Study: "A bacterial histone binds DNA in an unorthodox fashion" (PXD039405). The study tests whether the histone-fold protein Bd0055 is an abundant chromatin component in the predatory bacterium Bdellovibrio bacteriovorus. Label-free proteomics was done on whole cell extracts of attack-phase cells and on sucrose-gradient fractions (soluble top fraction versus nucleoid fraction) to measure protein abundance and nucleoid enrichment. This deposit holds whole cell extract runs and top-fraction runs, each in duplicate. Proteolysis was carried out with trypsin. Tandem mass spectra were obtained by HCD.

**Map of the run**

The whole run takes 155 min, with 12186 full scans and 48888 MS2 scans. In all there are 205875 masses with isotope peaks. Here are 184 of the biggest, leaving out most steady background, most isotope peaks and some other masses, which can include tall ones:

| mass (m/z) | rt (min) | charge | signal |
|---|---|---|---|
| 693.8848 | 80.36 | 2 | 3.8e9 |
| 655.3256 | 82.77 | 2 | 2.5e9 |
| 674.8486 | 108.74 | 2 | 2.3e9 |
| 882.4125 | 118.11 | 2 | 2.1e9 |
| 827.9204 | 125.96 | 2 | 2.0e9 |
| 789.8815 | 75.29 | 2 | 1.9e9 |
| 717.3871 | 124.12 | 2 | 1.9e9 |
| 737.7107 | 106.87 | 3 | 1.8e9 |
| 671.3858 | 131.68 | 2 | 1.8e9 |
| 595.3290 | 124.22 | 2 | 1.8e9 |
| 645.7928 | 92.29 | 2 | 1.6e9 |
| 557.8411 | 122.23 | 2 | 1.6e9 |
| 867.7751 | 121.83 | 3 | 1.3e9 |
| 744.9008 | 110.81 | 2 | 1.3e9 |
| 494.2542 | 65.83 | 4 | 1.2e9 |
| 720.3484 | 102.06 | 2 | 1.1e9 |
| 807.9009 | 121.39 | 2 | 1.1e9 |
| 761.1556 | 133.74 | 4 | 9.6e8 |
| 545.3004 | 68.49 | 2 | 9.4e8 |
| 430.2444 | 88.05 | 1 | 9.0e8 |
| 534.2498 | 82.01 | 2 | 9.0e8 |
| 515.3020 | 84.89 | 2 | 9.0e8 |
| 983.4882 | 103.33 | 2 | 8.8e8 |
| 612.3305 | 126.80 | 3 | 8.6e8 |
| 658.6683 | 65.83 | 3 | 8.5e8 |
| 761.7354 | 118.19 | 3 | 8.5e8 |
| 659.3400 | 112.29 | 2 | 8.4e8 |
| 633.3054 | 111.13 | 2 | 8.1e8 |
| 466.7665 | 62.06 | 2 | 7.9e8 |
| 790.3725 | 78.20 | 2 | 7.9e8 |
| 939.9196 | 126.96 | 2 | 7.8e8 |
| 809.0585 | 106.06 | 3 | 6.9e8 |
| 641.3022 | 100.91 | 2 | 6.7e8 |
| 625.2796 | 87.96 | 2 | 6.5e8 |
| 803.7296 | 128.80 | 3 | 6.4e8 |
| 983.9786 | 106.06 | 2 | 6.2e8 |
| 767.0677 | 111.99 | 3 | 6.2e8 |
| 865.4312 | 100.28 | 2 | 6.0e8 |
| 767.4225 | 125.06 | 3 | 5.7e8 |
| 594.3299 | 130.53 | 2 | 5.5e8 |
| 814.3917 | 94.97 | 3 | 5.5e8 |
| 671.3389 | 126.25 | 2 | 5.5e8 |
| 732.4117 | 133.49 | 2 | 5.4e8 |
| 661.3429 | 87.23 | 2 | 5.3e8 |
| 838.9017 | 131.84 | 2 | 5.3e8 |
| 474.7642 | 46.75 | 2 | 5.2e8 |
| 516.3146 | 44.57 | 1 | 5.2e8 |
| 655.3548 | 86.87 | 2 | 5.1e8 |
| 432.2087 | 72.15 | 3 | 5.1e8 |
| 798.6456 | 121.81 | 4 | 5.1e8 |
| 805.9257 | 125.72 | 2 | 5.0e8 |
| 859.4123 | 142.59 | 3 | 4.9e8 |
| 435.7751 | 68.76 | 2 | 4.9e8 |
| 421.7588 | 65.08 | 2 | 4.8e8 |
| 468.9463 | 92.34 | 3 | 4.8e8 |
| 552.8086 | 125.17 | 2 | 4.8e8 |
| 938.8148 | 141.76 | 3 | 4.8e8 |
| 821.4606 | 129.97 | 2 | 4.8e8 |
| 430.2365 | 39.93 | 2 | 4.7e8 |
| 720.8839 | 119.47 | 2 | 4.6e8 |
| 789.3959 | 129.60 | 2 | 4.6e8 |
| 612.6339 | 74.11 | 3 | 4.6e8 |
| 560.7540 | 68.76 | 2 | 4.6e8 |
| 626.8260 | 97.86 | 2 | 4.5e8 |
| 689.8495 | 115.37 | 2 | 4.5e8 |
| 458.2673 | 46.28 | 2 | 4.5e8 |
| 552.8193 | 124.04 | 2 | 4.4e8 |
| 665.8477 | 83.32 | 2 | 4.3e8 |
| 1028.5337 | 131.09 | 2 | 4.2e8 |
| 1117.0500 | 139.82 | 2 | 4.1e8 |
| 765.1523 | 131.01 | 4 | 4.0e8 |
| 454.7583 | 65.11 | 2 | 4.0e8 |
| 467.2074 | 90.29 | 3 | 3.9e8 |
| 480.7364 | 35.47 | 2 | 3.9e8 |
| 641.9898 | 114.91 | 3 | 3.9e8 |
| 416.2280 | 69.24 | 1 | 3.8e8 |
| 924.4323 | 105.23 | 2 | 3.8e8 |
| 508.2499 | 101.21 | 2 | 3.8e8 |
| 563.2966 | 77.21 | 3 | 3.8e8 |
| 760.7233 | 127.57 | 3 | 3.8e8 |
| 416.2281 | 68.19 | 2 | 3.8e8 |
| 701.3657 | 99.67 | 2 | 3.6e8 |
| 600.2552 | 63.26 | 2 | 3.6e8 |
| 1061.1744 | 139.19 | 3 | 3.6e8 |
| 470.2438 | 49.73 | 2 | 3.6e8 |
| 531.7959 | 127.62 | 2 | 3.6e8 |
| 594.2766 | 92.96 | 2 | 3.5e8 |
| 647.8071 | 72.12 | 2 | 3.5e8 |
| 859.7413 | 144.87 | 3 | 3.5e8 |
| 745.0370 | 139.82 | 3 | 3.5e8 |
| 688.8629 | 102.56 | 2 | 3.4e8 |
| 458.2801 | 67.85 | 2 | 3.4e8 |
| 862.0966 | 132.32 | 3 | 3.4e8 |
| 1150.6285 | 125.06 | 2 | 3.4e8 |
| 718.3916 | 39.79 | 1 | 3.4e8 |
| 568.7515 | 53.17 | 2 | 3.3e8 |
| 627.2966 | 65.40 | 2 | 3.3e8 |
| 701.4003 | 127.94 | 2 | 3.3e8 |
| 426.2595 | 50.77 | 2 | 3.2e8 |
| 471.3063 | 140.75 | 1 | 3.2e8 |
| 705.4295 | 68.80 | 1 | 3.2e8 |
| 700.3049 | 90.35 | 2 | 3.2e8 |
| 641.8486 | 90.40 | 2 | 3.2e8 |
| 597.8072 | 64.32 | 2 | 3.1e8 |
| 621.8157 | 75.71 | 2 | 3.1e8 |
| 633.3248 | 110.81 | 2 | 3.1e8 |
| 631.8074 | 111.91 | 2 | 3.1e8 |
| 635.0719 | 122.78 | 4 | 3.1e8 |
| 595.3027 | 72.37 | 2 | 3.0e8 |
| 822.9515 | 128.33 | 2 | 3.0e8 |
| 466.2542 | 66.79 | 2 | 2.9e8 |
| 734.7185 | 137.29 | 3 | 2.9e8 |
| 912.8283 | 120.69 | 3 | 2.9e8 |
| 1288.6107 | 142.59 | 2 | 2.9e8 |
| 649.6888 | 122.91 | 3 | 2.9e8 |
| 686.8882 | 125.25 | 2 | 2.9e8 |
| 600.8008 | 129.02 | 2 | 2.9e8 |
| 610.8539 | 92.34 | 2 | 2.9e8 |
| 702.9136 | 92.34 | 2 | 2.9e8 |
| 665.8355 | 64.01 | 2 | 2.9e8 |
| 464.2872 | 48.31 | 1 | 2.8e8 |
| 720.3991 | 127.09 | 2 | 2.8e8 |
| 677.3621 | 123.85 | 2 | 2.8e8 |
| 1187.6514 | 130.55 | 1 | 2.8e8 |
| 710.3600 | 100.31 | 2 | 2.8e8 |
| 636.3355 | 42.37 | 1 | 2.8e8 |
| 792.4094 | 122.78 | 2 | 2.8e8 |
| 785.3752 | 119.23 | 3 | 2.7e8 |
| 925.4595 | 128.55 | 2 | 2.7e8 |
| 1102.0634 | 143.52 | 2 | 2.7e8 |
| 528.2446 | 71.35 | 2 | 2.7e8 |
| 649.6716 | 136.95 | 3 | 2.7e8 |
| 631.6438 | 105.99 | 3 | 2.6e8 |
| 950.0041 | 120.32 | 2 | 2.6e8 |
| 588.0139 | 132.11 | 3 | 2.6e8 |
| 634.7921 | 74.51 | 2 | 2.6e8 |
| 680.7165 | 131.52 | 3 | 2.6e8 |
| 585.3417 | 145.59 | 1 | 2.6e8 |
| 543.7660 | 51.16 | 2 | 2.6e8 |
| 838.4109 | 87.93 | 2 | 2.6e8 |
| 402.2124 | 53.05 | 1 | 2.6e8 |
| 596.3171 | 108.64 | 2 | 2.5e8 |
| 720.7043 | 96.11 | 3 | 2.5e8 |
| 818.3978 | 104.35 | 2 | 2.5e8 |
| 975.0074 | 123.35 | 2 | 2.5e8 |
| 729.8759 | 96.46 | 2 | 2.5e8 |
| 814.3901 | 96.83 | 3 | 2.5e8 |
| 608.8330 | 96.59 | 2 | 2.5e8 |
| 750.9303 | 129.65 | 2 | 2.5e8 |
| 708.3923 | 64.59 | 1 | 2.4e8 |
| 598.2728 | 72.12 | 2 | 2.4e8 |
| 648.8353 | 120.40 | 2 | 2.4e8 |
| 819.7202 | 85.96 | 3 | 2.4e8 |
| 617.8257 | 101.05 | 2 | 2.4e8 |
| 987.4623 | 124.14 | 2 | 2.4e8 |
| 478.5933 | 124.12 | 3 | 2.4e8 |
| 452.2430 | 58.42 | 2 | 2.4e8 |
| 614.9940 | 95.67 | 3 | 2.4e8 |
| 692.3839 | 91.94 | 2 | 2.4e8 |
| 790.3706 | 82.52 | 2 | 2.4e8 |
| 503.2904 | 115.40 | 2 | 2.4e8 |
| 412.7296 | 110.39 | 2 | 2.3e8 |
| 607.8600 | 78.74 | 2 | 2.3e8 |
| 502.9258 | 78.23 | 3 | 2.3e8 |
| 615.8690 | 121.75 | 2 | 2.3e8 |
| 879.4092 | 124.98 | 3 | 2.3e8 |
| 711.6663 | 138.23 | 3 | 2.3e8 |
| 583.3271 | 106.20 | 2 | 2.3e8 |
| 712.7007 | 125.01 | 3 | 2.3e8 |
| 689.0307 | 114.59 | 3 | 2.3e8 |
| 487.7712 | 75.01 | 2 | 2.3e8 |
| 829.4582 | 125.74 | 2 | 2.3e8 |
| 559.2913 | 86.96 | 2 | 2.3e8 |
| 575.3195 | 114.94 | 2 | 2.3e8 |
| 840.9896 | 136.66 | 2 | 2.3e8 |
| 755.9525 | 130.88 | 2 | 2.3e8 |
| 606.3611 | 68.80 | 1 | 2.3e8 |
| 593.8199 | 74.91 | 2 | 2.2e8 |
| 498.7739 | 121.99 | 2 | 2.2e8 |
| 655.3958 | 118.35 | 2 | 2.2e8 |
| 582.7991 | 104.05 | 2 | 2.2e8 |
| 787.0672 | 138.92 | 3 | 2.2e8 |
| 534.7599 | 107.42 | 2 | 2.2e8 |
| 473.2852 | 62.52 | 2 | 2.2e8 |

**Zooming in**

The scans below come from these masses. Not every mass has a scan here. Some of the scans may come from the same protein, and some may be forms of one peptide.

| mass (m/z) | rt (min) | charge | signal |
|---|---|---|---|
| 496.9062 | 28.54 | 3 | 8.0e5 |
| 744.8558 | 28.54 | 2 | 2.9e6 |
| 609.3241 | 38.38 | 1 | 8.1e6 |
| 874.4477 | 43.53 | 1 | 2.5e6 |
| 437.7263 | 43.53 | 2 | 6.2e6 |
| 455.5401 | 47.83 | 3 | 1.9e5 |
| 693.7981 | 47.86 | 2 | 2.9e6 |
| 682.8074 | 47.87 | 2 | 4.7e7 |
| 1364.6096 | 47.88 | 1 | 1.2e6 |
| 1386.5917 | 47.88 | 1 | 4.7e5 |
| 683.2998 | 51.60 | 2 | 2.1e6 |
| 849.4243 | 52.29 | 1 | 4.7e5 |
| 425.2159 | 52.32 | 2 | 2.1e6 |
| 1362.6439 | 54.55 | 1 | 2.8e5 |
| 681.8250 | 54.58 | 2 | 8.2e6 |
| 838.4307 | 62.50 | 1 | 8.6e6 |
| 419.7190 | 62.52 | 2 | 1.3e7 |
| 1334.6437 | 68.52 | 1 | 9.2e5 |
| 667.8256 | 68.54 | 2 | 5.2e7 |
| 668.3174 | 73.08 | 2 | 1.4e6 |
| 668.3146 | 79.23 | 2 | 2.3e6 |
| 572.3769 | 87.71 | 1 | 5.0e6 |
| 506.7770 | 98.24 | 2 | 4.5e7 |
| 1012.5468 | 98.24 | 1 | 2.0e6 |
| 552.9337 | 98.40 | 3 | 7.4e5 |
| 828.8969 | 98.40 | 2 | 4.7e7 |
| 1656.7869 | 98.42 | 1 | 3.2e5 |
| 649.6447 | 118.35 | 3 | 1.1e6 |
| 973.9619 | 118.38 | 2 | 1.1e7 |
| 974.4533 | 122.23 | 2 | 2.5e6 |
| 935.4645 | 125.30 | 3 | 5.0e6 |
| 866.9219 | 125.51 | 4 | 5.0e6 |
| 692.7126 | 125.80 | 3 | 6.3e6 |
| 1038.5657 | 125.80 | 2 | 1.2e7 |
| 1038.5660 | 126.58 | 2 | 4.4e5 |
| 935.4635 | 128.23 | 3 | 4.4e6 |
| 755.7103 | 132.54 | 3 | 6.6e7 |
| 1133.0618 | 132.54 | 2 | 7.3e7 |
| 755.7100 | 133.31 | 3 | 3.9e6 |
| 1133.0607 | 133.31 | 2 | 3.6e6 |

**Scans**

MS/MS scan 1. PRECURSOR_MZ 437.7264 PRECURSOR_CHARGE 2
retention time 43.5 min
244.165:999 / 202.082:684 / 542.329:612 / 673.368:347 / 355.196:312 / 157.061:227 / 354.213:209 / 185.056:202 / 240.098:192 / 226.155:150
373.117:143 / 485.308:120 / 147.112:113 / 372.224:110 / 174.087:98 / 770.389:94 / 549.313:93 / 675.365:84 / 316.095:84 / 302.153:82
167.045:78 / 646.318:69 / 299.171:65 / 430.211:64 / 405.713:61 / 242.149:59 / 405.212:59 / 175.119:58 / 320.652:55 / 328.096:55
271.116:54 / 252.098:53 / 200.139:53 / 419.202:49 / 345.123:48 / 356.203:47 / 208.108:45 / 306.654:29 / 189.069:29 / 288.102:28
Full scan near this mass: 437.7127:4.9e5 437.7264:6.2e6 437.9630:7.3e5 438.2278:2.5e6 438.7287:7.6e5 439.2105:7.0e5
Proposed peptides:
1. SNMGIQPK: 0.99
Assignments: 244.165 (y2); 202.082 (b2); 542.329 (y5); 673.368 (y6); 355.196 (y3-NH3); 354.213 (y3-H2O); 185.056 (b2-NH3); 226.155 (y2-H2O); 373.117 (b4-NH3); 485.308 (y4); 147.112 (y1); 372.224 (y3); 174.087 (a2); 770.389 (y7-NH3); 316.095 (b3-NH3); 302.153 (int MGI); 299.171 (int GIQ); 430.211 (int MGIQ); 242.149 (int IQ); 189.069 (int MG)

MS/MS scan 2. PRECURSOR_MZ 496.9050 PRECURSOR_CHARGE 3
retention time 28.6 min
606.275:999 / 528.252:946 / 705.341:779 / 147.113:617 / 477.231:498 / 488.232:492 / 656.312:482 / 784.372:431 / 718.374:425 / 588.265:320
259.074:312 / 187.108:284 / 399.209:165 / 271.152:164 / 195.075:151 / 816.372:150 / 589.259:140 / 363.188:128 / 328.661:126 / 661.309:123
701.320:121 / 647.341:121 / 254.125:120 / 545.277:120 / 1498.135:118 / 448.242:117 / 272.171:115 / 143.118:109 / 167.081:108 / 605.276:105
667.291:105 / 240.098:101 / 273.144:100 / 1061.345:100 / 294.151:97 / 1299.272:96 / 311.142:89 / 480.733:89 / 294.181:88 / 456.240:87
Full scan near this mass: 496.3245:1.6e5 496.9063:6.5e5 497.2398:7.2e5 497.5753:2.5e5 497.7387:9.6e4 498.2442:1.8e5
Proposed peptides:
1. NRQEQQVENSEK: 0.99
Assignments: 606.275 (y5); 528.252 (b4); 705.341 (y6); 147.113 (y1); 477.231 (y4); 656.312 (b5); 784.372 (b6); 588.265 (y5-H2O); 399.209 (b3); 271.152 (b2); 816.372 (y7-NH3); 363.188 (y3); 328.661 (b5++); 254.125 (b2-NH3)

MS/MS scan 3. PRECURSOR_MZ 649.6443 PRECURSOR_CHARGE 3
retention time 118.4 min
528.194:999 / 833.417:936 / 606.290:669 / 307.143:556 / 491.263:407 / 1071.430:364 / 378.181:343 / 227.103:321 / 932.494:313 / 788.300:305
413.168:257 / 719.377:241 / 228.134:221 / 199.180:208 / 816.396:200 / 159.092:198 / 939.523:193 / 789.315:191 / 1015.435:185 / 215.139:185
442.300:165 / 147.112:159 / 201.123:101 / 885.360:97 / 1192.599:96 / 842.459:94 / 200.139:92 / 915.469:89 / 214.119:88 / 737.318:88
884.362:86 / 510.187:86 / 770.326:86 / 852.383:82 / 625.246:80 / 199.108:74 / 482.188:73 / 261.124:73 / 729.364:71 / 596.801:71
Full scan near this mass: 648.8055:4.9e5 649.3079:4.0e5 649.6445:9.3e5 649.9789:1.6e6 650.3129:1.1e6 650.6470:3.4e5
Proposed peptides:
1. GGLPEGEDPYVNLDLAC(cam)K: 0.99
Assignments: 528.194 (int PEGED); 833.417 (y7); 606.290 (y5); 307.143 (y2); 491.263 (y4); 378.181 (y3); 227.103 (int PE); 932.494 (y8); 413.168 (int PEGE); 719.377 (y6); 228.134 (b3); 816.396 (y7-NH3); 1015.435 (b10); 147.112 (y1); 1192.599 (y10); 200.139 (a3); 915.469 (y8-NH3); 214.119 (int VN); 737.318 (b8-H2O); 852.383 (b9); 625.246 (int PEGEDP); 199.108 (int PE-CO); 261.124 (int PY); 596.801 (y10++)

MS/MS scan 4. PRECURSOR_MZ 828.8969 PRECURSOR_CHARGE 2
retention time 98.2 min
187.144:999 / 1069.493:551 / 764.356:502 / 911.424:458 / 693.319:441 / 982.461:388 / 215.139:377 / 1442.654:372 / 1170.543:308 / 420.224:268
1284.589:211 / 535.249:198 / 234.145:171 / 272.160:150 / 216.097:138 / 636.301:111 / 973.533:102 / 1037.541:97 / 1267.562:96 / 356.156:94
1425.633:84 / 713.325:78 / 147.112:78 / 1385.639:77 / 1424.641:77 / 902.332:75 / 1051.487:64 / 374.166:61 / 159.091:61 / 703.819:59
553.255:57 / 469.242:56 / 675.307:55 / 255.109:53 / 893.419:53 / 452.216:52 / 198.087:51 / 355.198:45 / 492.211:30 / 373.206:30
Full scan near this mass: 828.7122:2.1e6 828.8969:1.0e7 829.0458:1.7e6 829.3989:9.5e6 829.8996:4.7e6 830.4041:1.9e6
Proposed peptides:
1. TLGTNTSAFAGTDWSK: 0.99
Assignments: 187.144 (a2); 1069.493 (y10); 764.356 (y7); 911.424 (y8); 693.319 (y6); 982.461 (y9); 215.139 (b2); 1442.654 (y14); 1170.543 (y11); 420.224 (y3); 1284.589 (y12); 535.249 (y4); 234.145 (y2); 272.160 (b3); 216.097 (int TN); 636.301 (y5); 1267.562 (y12-NH3); 1425.633 (y14-NH3); 147.112 (y1); 1385.639 (y13); 1424.641 (y14-H2O); 1051.487 (y10-H2O); 374.166 (int GTNT); 159.091 (immonium W); 469.242 (b5-H2O); 675.307 (y6-H2O); 198.087 (int TN-H2O); 355.198 (b4-H2O); 373.206 (b4)

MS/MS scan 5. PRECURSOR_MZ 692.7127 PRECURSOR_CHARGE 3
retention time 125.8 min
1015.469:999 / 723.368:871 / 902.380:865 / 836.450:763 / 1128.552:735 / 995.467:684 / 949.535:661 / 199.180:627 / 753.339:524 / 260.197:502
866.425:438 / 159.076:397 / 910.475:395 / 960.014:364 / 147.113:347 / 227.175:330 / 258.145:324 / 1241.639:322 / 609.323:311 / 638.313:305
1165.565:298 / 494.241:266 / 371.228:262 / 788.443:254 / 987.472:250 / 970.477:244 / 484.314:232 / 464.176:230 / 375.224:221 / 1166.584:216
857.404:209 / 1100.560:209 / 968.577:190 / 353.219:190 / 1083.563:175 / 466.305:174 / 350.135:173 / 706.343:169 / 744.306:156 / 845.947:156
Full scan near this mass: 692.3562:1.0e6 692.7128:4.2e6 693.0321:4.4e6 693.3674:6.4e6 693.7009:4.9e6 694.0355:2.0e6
Proposed peptides:
1. IIGSIIVSQGIEIDEQAYK: 0.99
Assignments: 995.467 (y8); 199.180 (a2); 753.339 (y6); 866.425 (y7); 147.113 (y1); 227.175 (b2); 258.145 (int IGS); 638.313 (y5); 1165.565 (y10); 371.228 (b4); 484.314 (b5); 968.577 (b10); 353.219 (b4-H2O); 466.305 (b5-H2O)

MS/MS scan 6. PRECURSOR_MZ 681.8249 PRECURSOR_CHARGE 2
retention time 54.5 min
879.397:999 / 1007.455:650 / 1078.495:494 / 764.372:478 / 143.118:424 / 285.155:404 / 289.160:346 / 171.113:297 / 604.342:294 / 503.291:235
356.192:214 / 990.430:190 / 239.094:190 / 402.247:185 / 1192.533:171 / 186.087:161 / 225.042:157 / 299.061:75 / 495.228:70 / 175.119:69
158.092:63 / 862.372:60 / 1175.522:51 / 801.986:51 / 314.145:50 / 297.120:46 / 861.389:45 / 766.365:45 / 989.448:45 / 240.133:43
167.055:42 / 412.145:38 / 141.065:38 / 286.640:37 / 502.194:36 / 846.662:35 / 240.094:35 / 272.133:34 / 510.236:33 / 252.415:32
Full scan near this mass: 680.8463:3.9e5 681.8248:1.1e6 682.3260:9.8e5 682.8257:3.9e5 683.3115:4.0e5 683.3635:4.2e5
Proposed peptides:
1. GLNAQDC(cam)TTINR: 0.99
Assignments: 879.397 (y7); 1007.455 (y8); 1078.495 (y9); 764.372 (y6); 143.118 (a2); 285.155 (b3); 289.160 (y2); 171.113 (b2); 604.342 (y5); 503.291 (y4); 356.192 (b4); 990.430 (y8-NH3); 402.247 (y3); 1192.533 (y10); 186.087 (int NA); 495.228 (y8-H2O++); 175.119 (y1); 158.092 (y1-NH3); 862.372 (y7-NH3); 314.145 (int NAQ); 861.389 (y7-H2O); 989.448 (y8-H2O); 272.133 (y2-NH3)

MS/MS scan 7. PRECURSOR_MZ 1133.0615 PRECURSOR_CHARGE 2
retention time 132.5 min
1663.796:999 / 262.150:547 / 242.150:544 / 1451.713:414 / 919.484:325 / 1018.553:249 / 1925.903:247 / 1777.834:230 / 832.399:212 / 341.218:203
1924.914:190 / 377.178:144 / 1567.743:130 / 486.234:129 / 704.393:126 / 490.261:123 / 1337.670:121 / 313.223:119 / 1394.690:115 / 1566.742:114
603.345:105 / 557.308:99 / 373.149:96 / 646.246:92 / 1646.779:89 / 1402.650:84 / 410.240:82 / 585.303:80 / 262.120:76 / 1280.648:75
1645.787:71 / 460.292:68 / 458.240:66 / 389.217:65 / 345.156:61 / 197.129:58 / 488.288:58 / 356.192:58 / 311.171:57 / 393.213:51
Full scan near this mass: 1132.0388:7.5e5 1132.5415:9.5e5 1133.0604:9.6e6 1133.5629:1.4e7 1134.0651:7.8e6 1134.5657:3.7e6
Proposed peptides:
1. GALVFNPDGGGFDVSQTLLDSR: 0.99
Assignments: 1663.796 (y16); 262.150 (y2); 242.150 (b3); 1451.713 (y14); 919.484 (y8); 1018.553 (y9); 1925.903 (y18 isotope); 1777.834 (y17); 832.399 (y16++); 341.218 (b4); 1924.914 (y18); 377.178 (y3); 1567.743 (y15 isotope); 704.393 (y6); 490.261 (y4); 1337.670 (y12); 313.223 (a4); 1394.690 (y13); 1566.742 (y15); 603.345 (y5); 1646.779 (y16-NH3); 585.303 (b6-NH3); 262.120 (int FN); 1280.648 (y11); 1645.787 (y16-H2O); 460.292 (a5); 458.240 (int VFNP); 488.288 (b5)

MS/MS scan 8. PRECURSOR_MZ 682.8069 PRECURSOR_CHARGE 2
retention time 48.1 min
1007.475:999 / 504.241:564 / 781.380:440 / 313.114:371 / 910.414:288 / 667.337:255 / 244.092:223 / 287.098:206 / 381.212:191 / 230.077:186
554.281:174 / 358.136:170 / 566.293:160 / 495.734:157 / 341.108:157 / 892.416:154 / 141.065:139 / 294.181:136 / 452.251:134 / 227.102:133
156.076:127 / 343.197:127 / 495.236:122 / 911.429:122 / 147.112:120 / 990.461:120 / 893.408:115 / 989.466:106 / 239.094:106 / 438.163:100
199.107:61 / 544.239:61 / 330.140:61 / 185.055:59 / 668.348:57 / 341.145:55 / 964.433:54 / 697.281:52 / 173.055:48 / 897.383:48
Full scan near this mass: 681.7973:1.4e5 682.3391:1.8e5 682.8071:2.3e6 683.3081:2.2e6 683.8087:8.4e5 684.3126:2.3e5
Proposed peptides:
1. AGDNPENTNASFK: 0.99
Assignments: 1007.475 (y9); 504.241 (y9++); 781.380 (y7); 910.414 (y8); 667.337 (y6); 244.092 (b3); 287.098 (int GDN); 381.212 (y3); 230.077 (int DN); 358.136 (b4); 566.293 (y5); 495.734 (y9-NH3++); 341.108 (b4-NH3); 892.416 (y8-H2O); 294.181 (y2); 452.251 (y4); 227.102 (int PE); 495.236 (y9-H2O++); 147.112 (y1); 990.461 (y9-NH3); 893.408 (y8-NH3); 989.466 (y9-H2O); 438.163 (b5-NH3); 199.107 (int PE-CO); 330.140 (a4); 341.145 (int NPE); 173.055 (int GD)

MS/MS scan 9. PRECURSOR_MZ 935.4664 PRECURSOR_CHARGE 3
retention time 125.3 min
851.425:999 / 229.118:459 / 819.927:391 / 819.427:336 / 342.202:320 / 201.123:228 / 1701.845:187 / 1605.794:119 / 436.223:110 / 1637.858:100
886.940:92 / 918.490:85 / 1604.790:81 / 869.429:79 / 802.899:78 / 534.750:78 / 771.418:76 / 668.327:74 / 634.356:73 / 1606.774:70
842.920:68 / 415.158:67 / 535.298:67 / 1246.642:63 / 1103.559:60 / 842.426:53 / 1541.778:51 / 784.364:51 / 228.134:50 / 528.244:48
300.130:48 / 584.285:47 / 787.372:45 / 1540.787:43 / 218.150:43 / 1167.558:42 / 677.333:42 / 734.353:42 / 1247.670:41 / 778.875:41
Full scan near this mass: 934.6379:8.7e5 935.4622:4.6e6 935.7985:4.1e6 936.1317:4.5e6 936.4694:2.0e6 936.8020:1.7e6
Proposed peptides:
1. DLILDGGNAYAPPGGM(ox)GTAVFHVVSMAK: 0.90
Assignments: 851.425 (y17++); 229.118 (b2); 819.927 (y17-CH4SO++ isotope); 819.427 (y17-CH4SO++); 342.202 (b3); 201.123 (a2); 1701.845 (y17); 1605.794 (y16 isotope); 436.223 (y4); 886.940 (y18++); 918.490 (y8); 1604.790 (y16); 869.429 (b9); 802.899 (y16++); 771.418 (y7); 634.356 (y6); 842.920 (y17-NH3++); 842.426 (y17-H2O++); 1541.778 (y16-CH4SO isotope); 300.130 (int GGNA); 1540.787 (y16-CH4SO); 218.150 (y2)

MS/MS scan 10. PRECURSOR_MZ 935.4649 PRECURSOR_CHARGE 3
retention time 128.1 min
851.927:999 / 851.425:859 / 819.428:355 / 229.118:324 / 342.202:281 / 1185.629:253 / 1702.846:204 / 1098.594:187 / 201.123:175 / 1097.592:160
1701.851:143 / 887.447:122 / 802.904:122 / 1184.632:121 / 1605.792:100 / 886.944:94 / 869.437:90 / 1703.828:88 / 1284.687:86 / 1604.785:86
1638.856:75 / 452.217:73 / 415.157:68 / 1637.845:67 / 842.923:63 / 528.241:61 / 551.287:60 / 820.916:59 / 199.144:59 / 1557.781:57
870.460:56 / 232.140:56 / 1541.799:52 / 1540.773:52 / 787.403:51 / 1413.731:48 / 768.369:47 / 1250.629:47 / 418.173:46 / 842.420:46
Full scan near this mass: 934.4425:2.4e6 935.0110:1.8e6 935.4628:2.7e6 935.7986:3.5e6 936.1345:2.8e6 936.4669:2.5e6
Same precursor as scan 9, but 3 min later. A modification may sit on another residue here, which would move the fragments between the two sites. Recurring here: scan 9's b2, b3, b9, y16, y16++, y17, y17++ and y18++.
Proposed peptides:
1. DLILDGGNAYAPPGGMGTAVFHVVSM(ox)AK: 0.90
Assignments: 851.927 (y17++ isotope); 851.425 (y17++); 819.428 (y17-CH4SO++); 229.118 (b2); 342.202 (b3); 1702.846 (y17 isotope); 201.123 (a2); 1701.851 (y17); 887.447 (y18++ isotope); 802.904 (y16++); 1605.792 (y16 isotope); 886.944 (y18++); 869.437 (b9); 1604.785 (y16); 1638.856 (y17-CH4SO isotope); 452.217 (y4); 1637.845 (y17-CH4SO); 842.923 (y17-H2O++ isotope); 551.287 (y5); 199.144 (int VV); 842.420 (y17-H2O++)

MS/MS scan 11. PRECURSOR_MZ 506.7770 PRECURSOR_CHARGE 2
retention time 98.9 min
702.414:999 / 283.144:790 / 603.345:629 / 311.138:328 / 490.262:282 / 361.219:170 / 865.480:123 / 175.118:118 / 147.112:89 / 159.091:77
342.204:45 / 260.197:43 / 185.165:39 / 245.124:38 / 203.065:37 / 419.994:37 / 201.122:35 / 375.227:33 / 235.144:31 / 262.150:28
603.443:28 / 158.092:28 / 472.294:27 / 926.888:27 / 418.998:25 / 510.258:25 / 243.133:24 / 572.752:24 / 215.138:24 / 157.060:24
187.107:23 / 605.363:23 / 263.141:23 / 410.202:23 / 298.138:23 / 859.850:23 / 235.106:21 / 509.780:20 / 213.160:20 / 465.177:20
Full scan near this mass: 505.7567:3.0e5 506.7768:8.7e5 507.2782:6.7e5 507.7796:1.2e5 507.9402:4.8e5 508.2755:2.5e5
Proposed peptides:
1. FYVLEVSR: 0.99
Assignments: 702.414 (y6); 283.144 (a2); 603.345 (y5); 311.138 (b2); 490.262 (y4); 361.219 (y3); 865.480 (y7); 175.118 (y1); 342.204 (int VLE); 185.165 (int VL-CO); 245.124 (y2-NH3); 235.144 (int YV-CO); 262.150 (y2); 158.092 (y1-NH3); 243.133 (int LE); 215.138 (int LE-CO); 187.107 (int VS); 263.141 (int YV); 213.160 (int VL)

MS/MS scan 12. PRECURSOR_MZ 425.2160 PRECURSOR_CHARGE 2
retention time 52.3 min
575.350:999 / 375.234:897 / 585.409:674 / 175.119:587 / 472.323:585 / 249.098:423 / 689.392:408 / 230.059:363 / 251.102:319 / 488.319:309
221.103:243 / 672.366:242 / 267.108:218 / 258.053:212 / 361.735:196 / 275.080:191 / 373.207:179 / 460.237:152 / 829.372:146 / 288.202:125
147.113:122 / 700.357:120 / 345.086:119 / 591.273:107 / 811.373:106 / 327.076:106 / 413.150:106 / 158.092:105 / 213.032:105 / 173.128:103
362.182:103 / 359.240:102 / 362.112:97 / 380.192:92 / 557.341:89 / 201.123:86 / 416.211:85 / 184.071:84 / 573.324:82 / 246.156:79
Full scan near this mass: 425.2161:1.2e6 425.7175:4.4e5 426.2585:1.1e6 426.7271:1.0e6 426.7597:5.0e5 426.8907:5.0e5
Proposed peptides:
1. C(cam)NSLSLR: 0.99
Assignments: 575.350 (y5); 375.234 (y3); 175.119 (y1); 689.392 (y6); 488.319 (y4); 672.366 (y6-NH3); 258.053 (b2-NH3); 275.080 (b2); 288.202 (y2); 345.086 (b3-NH3); 158.092 (y1-NH3); 173.128 (int SL-CO); 362.112 (b3); 557.341 (y5-H2O); 201.123 (int SL); 416.211 (precursor-H2O++)

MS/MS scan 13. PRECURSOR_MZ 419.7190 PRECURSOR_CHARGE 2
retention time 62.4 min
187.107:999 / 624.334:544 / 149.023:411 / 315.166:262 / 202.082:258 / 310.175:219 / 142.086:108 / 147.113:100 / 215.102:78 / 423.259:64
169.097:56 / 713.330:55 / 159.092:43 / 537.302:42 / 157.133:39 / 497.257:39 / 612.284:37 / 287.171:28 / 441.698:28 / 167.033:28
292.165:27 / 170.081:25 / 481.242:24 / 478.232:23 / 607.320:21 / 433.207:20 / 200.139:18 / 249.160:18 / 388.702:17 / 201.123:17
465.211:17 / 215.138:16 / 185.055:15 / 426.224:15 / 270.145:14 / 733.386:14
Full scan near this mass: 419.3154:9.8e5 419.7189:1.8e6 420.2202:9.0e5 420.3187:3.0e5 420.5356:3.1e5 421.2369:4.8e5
Proposed peptides:
1. DVSNLYK: 0.99
Assignments: 187.107 (a2); 624.334 (y5); 315.166 (int SNL); 202.082 (int SN); 310.175 (y2); 147.113 (y1); 215.102 (b2); 423.259 (y3); 537.302 (y4); 292.165 (y2-H2O); 478.232 (int SNLY)

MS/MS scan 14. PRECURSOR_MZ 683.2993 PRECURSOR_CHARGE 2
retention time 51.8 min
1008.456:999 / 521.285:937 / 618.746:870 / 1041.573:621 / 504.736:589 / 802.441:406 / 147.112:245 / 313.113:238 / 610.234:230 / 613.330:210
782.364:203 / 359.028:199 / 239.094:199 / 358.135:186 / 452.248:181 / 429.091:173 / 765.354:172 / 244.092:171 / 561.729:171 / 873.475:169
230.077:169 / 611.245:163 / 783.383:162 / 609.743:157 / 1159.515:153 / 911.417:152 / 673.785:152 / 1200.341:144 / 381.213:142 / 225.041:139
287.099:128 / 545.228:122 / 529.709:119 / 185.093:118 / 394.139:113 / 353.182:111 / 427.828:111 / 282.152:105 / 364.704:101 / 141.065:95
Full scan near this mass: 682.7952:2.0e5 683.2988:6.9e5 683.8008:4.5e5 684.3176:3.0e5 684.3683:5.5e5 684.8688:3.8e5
Against scan 8, the neutral mass is about 0.98 Da heavier. Recurring here: scan 8's b3, b4, y1, y3 and y4. Shifted by that mass, divided by the ion's charge: scan 8's y7 to 782.364, y8 to 911.417, y9 to 1008.456, y9++ to 504.736.
Proposed peptides:
1. AGDNPENTN(deam)ASFK: 0.55
2. AGDNPEN(deam)TNASFK: 0.40
Assignments for the first candidate: 1008.456 (y9); 504.736 (y9++); 147.112 (y1); 782.364 (y7); 358.135 (b4); 452.248 (y4); 765.354 (y7-NH3); 244.092 (b3); 911.417 (y8); 381.213 (y3); 287.099 (int GDN)

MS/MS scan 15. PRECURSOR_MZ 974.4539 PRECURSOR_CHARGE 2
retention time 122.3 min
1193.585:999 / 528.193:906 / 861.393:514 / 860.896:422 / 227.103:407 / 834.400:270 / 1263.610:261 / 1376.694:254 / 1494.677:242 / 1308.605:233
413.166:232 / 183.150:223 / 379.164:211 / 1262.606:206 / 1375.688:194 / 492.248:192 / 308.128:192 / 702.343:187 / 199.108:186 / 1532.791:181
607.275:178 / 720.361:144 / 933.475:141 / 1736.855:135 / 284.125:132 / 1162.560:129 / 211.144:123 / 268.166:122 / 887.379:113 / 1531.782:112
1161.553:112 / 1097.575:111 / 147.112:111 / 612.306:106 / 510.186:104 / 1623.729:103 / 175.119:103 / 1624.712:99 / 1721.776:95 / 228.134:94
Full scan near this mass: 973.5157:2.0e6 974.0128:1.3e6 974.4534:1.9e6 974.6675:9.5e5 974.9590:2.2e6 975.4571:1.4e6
Proposed peptides: no reliable match

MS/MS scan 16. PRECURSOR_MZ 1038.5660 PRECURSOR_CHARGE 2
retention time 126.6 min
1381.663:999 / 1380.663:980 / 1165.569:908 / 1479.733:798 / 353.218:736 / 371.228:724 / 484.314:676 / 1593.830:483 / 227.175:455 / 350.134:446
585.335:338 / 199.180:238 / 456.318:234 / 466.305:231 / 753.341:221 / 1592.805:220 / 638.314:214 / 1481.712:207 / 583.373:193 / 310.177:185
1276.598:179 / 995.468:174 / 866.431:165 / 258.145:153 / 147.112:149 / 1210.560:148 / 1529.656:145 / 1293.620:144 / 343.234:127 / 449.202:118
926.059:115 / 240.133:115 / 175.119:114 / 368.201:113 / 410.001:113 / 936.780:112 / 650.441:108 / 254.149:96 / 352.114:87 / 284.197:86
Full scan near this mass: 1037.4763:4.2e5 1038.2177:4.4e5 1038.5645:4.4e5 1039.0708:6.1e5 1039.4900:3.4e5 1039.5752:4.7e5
Same neutral mass as scan 5, at another charge. Recurring here: scan 5's b4, b5, y1, y5, y6, y7, y8 and y10.
Proposed peptides:
1. IIGSIIVSQGIEIDEQAYK: 0.99
Assignments: 1381.663 (y12 isotope); 1380.663 (y12); 1165.569 (y10); 1479.733 (y13); 353.218 (b4-H2O); 371.228 (b4); 484.314 (b5); 227.175 (b2); 199.180 (a2); 456.318 (a5); 466.305 (b5-H2O); 753.341 (y6); 1592.805 (y14); 638.314 (y5); 310.177 (y2); 1276.598 (y11-NH3); 995.468 (y8); 866.431 (y7); 258.145 (int IGS); 147.112 (y1); 1293.620 (y11); 343.234 (a4); 240.133 (int IGS-H2O); 284.197 (b3)

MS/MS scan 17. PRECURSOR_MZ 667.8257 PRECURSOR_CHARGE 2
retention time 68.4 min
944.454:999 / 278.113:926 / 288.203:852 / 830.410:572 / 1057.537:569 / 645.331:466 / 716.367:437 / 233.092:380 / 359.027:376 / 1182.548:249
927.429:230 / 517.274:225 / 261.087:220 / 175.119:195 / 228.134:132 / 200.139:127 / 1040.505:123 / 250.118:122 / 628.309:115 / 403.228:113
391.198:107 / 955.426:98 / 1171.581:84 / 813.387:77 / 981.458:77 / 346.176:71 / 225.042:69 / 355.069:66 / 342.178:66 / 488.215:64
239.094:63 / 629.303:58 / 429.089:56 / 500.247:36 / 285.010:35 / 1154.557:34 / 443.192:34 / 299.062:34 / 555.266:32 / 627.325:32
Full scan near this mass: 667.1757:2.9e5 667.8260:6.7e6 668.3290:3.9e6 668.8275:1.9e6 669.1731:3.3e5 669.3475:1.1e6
Proposed peptides:
1. YNLNNAQNDLR: 0.99
Assignments: 944.454 (y8); 278.113 (b2); 288.203 (y2); 830.410 (y7); 1057.537 (y9); 645.331 (y5); 716.367 (y6); 927.429 (y8-NH3); 517.274 (y4); 261.087 (b2-NH3); 175.119 (y1); 228.134 (int NL); 200.139 (int NL-CO); 1040.505 (y9-NH3); 250.118 (a2); 628.309 (y5-NH3); 403.228 (y3); 391.198 (b3); 1171.581 (y10); 813.387 (y7-NH3); 342.178 (int NLN); 488.215 (b4-NH3); 500.247 (y4-NH3); 1154.557 (y10-NH3); 627.325 (y5-H2O)

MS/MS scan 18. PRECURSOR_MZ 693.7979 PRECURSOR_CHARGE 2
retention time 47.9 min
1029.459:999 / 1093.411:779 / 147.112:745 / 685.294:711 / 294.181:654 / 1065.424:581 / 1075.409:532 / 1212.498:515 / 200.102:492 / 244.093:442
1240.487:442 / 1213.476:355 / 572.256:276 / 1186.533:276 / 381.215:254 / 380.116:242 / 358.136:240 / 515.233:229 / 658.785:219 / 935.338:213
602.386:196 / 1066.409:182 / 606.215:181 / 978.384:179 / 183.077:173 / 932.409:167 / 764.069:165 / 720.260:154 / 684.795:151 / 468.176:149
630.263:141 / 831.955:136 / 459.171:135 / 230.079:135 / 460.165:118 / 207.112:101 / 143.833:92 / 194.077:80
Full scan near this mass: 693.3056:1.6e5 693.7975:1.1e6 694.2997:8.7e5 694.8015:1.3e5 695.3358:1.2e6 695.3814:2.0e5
Compared with scan 8, this peptide measures about 21.98 Da heavier. The peaks in common include scan 8's b3, b4, y1, y2 and y3. Shifted by that mass, divided by the ion's charge: that scan's y8 to 932.409, y9 to 1029.459, y9++ to 515.233.
Proposed peptides:
1. AGDNPENTNASFK with a sodium ion in place of a proton (+21.982 Da) (unlocalised): 0.90
Assignments: 1029.459 (y9); 1093.411 (b11); 147.112 (y1); 685.294 (precursor-NH3++); 294.181 (y2); 1065.424 (a11); 1075.409 (b11-H2O); 244.093 (b3); 1240.487 (b12); 572.256 (y10++); 381.215 (y3); 358.136 (b4); 515.233 (y9++); 935.338 (b9); 606.215 (b6); 932.409 (y8); 720.260 (b7); 684.795 (precursor-H2O++); 230.079 (int DN)

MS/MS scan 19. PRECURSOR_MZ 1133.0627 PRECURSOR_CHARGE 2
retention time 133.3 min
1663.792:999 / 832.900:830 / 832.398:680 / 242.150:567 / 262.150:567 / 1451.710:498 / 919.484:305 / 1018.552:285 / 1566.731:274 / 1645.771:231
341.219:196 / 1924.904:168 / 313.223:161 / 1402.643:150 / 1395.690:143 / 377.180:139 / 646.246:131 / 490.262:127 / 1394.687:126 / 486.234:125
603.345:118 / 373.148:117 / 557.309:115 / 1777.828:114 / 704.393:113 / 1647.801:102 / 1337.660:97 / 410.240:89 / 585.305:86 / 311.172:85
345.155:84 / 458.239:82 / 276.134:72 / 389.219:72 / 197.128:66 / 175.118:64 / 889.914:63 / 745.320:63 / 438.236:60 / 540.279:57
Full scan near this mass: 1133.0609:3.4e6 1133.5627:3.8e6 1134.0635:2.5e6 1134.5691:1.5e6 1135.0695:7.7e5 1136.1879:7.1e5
The same precursor as scan 7. Shared peaks include that scan's y12, y13, y14, y15, y16, y16++, y17 and y18.
Proposed peptides:
1. GALVFNPDGGGFDVSQTLLDSR: 0.99
Assignments: 1663.792 (y16); 832.900 (y16++ isotope); 832.398 (y16++); 242.150 (b3); 262.150 (y2); 1451.710 (y14); 919.484 (y8); 1018.552 (y9); 1566.731 (y15); 341.219 (b4); 1924.904 (y18); 313.223 (a4); 1395.690 (y13 isotope); 377.180 (y3); 490.262 (y4); 1394.687 (y13); 603.345 (y5); 1777.828 (y17); 704.393 (y6); 1337.660 (y12); 585.305 (b6-NH3); 458.239 (int VFNP); 175.118 (y1)

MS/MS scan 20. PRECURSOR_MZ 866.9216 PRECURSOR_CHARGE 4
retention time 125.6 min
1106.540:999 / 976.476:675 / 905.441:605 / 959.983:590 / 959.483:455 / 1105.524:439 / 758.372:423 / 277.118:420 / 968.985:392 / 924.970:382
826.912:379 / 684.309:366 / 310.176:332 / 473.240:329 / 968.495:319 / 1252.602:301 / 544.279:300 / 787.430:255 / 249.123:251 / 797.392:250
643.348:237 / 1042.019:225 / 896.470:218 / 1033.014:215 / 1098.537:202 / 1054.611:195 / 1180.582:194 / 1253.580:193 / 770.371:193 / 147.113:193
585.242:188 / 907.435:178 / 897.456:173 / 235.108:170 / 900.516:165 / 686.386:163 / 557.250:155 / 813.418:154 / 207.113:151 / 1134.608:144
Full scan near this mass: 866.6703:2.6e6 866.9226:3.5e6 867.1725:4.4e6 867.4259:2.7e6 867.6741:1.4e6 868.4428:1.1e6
Proposed peptides:
1. FENGHVLVNSNGDRIPVSFEFEAFDVAYYK with an M+1 precursor: 0.99
Assignments: 1106.540 (b20++); 976.476 (y8); 905.441 (y7); 959.983 (b18-NH3++); 959.483 (b18-H2O++); 1105.524 (y9); 758.372 (y6); 277.118 (b2); 924.970 (b17++); 826.912 (b15++); 684.309 (b6); 310.176 (y2); 473.240 (y3); 968.495 (b18++); 1252.602 (y10); 544.279 (y4); 249.123 (a2); 797.392 (b7); 643.348 (y5); 1042.019 (b19++); 896.470 (b8); 1033.014 (b19-H2O++); 1098.537 (y18++); 770.371 (b14++); 147.113 (y1); 585.242 (b5); 235.108 (int SF); 557.250 (a5); 207.113 (int SF-CO)

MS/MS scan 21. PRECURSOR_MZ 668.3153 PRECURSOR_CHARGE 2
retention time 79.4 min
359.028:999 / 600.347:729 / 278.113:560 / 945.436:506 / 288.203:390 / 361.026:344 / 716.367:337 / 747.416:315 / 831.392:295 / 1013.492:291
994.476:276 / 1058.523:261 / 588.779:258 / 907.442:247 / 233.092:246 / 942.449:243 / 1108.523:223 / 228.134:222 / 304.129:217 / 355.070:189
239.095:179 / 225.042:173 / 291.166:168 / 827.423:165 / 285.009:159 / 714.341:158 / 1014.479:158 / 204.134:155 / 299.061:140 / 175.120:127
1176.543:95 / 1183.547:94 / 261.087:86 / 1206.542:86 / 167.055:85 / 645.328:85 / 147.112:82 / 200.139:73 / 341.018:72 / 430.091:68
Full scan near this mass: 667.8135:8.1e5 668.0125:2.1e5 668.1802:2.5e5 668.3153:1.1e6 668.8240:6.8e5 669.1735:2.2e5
Relative to scan 17, this peptide measures about 0.98 Da heavier. Recurring here: that scan's b2, y1, y2, y5 and y6. Shifted by that mass: scan 17's y7 to 831.392, y8 to 945.436, y9 to 1058.523.
Proposed peptides:
1. YNLNN(deam)AQNDLR: 0.98
Assignments: 278.113 (b2); 945.436 (y8); 288.203 (y2); 716.367 (y6); 831.392 (y7); 1058.523 (y9); 175.120 (y1); 261.087 (b2-NH3); 645.328 (y5)

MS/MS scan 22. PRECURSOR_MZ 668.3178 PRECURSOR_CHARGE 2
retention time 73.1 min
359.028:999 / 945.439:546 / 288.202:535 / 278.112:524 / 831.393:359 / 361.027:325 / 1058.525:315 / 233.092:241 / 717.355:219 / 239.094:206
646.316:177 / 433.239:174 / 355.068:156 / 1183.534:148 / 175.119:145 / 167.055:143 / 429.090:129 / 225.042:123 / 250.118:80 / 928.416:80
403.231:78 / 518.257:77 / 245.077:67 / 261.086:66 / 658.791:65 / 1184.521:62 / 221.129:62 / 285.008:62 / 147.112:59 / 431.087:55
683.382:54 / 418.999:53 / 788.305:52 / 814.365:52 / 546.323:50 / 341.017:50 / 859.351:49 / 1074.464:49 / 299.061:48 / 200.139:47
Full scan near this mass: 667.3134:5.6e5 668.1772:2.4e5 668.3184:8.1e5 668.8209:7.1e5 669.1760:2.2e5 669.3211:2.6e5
Same precursor as scan 21, but 6 min earlier. A modification may sit on another residue here, which would move the fragments between the two sites. Shared peaks include scan 21's b2, y1, y2, y7, y8 and y9.
Proposed peptides:
1. YNLNNAQN(deam)DLR: 0.98
Assignments: 945.439 (y8); 288.202 (y2); 278.112 (b2); 831.393 (y7); 1058.525 (y9); 717.355 (y6); 646.316 (y5); 175.119 (y1); 250.118 (a2); 928.416 (y8-NH3); 403.231 (y3); 518.257 (y4); 261.086 (b2-NH3); 814.365 (y7-NH3)

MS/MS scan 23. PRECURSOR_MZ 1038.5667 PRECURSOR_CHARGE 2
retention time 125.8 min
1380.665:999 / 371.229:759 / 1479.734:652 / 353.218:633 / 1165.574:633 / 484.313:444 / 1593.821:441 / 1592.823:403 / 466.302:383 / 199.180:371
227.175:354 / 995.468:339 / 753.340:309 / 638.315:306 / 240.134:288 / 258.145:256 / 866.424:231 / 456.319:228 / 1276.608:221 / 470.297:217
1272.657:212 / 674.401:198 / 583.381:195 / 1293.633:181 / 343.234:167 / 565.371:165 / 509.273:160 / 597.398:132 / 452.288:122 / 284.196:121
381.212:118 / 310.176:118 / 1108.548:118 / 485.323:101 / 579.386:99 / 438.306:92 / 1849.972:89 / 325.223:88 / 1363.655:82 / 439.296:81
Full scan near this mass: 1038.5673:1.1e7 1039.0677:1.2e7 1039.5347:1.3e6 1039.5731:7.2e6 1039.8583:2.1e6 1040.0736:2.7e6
The same precursor as scan 16. The peaks in common include scan 16's y6, y7, y8, y10, y11, y12, y13 and y14.
Proposed peptides:
1. IIGSIIVSQGIEIDEQAYK: 0.99
Assignments: 1380.665 (y12); 371.229 (b4); 1479.734 (y13); 353.218 (b4-H2O); 1165.574 (y10); 484.313 (b5); 1593.821 (y14 isotope); 1592.823 (y14); 466.302 (b5-H2O); 199.180 (a2); 227.175 (b2); 995.468 (y8); 753.340 (y6); 638.315 (y5); 240.134 (int IGS-H2O); 258.145 (int IGS); 866.424 (y7); 456.319 (a5); 1276.608 (y11-NH3); 1293.633 (y11); 343.234 (a4); 509.273 (y4); 597.398 (b6); 284.196 (b3); 381.212 (y3); 310.176 (y2); 1108.548 (y9); 579.386 (b6-H2O)

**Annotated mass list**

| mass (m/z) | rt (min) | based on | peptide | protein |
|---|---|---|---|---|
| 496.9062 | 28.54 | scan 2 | NRQEQQVENSEK | Uncharacterized protein (Q6MJP4) |
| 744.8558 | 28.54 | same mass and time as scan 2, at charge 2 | NRQEQQVENSEK | Uncharacterized protein (Q6MJP4) |
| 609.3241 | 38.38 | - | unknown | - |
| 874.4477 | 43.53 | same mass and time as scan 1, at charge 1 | SNMGIQPK | Uncharacterized protein (Q6MJP4) |
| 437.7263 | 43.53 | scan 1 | SNMGIQPK | Uncharacterized protein (Q6MJP4) |
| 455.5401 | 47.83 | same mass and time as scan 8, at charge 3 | AGDNPENTNASFK | Uncharacterized protein (Q6MJP4) |
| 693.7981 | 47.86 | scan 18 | AGDNPENTNASFK and a sodium ion in place of a proton (+21.982 Da), position not fixed by the fragments | Uncharacterized protein (Q6MJP4) |
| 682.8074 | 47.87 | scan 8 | AGDNPENTNASFK | Uncharacterized protein (Q6MJP4) |
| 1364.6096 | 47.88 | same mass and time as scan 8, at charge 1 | AGDNPENTNASFK | Uncharacterized protein (Q6MJP4) |
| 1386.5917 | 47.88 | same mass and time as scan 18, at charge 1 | AGDNPENTNASFK with a sodium ion in place of a proton (+21.982 Da) (unlocalised) | Uncharacterized protein (Q6MJP4) |
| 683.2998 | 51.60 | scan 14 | AGDNPENTN(deam)ASFK (site uncertain) | Uncharacterized protein (Q6MJP4) |
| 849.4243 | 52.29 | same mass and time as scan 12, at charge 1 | C(cam)NSLSLR | Uncharacterized protein (Q6MJP4) |
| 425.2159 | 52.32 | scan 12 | C(cam)NSLSLR | Uncharacterized protein (Q6MJP4) |
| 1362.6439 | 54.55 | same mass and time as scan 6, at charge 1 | GLNAQDC(cam)TTINR | Uncharacterized protein (Q6MJP4) |
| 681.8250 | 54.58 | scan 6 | GLNAQDC(cam)TTINR | Uncharacterized protein (Q6MJP4) |
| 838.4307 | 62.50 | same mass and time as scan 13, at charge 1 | DVSNLYK | Uncharacterized protein (Q6MJP4) |
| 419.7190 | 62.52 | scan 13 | DVSNLYK | Uncharacterized protein (Q6MJP4) |
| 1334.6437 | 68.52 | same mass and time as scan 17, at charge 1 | YNLNNAQNDLR | Uncharacterized protein (Q6MJP4) |
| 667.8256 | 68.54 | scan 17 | YNLNNAQNDLR | Uncharacterized protein (Q6MJP4) |
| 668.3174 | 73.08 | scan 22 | YNLNNAQN(deam)DLR | Uncharacterized protein (Q6MJP4) |
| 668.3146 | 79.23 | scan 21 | YNLNN(deam)AQNDLR | Uncharacterized protein (Q6MJP4) |
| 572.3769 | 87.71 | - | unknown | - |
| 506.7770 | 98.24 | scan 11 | FYVLEVSR | Uncharacterized protein (Q6MJP4) |
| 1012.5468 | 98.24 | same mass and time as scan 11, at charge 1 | FYVLEVSR | Uncharacterized protein (Q6MJP4) |
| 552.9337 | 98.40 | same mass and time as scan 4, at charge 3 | TLGTNTSAFAGTDWSK | Uncharacterized protein (Q6MJP4) |
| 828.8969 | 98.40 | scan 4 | TLGTNTSAFAGTDWSK | Uncharacterized protein (Q6MJP4) |
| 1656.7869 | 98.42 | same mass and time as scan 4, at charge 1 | TLGTNTSAFAGTDWSK | Uncharacterized protein (Q6MJP4) |
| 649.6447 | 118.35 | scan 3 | GGLPEGEDPYVNLDLAC(cam)K | Uncharacterized protein (Q6MJP4) |
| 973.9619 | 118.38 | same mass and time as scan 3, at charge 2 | GGLPEGEDPYVNLDLAC(cam)K | Uncharacterized protein (Q6MJP4) |
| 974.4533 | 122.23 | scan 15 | unknown | - |
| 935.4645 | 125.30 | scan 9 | DLILDGGNAYAPPGGM(ox)GTAVFHVVSMAK | Uncharacterized protein (Q6MJP4) |
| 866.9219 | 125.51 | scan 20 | FENGHVLVNSNGDRIPVSFEFEAFDVAYYK with an M+1 precursor | Uncharacterized protein (Q6MJP4) |
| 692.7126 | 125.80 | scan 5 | IIGSIIVSQGIEIDEQAYK | Uncharacterized protein (Q6MJP4) |
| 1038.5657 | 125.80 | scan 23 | IIGSIIVSQGIEIDEQAYK | Uncharacterized protein (Q6MJP4) |
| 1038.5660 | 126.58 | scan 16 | IIGSIIVSQGIEIDEQAYK | Uncharacterized protein (Q6MJP4) |
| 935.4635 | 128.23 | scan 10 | DLILDGGNAYAPPGGMGTAVFHVVSM(ox)AK | Uncharacterized protein (Q6MJP4) |
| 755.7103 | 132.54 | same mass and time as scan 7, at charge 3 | GALVFNPDGGGFDVSQTLLDSR | Uncharacterized protein (Q6MJP4) |
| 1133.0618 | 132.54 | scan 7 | GALVFNPDGGGFDVSQTLLDSR | Uncharacterized protein (Q6MJP4) |
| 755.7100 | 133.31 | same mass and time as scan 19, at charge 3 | GALVFNPDGGGFDVSQTLLDSR | Uncharacterized protein (Q6MJP4) |
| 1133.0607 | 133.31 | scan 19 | GALVFNPDGGGFDVSQTLLDSR | Uncharacterized protein (Q6MJP4) |

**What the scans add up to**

- Scans 1, 2, 3, 4, 5, 6, 7, 8, 9, 10, 11, 12, 13, 14, 16, 17, 18, 19, 20, 21, 22 and 23: 14 peptides of Uncharacterized protein (Bd2726, Q6MJP4). These scans cover residues 543-553, 560-571, 585-592, 603-615, 621-650, 663-684, 689-722, 743-770, 801-819, 844-855, 867-880 and 913-920 of its 924 residues.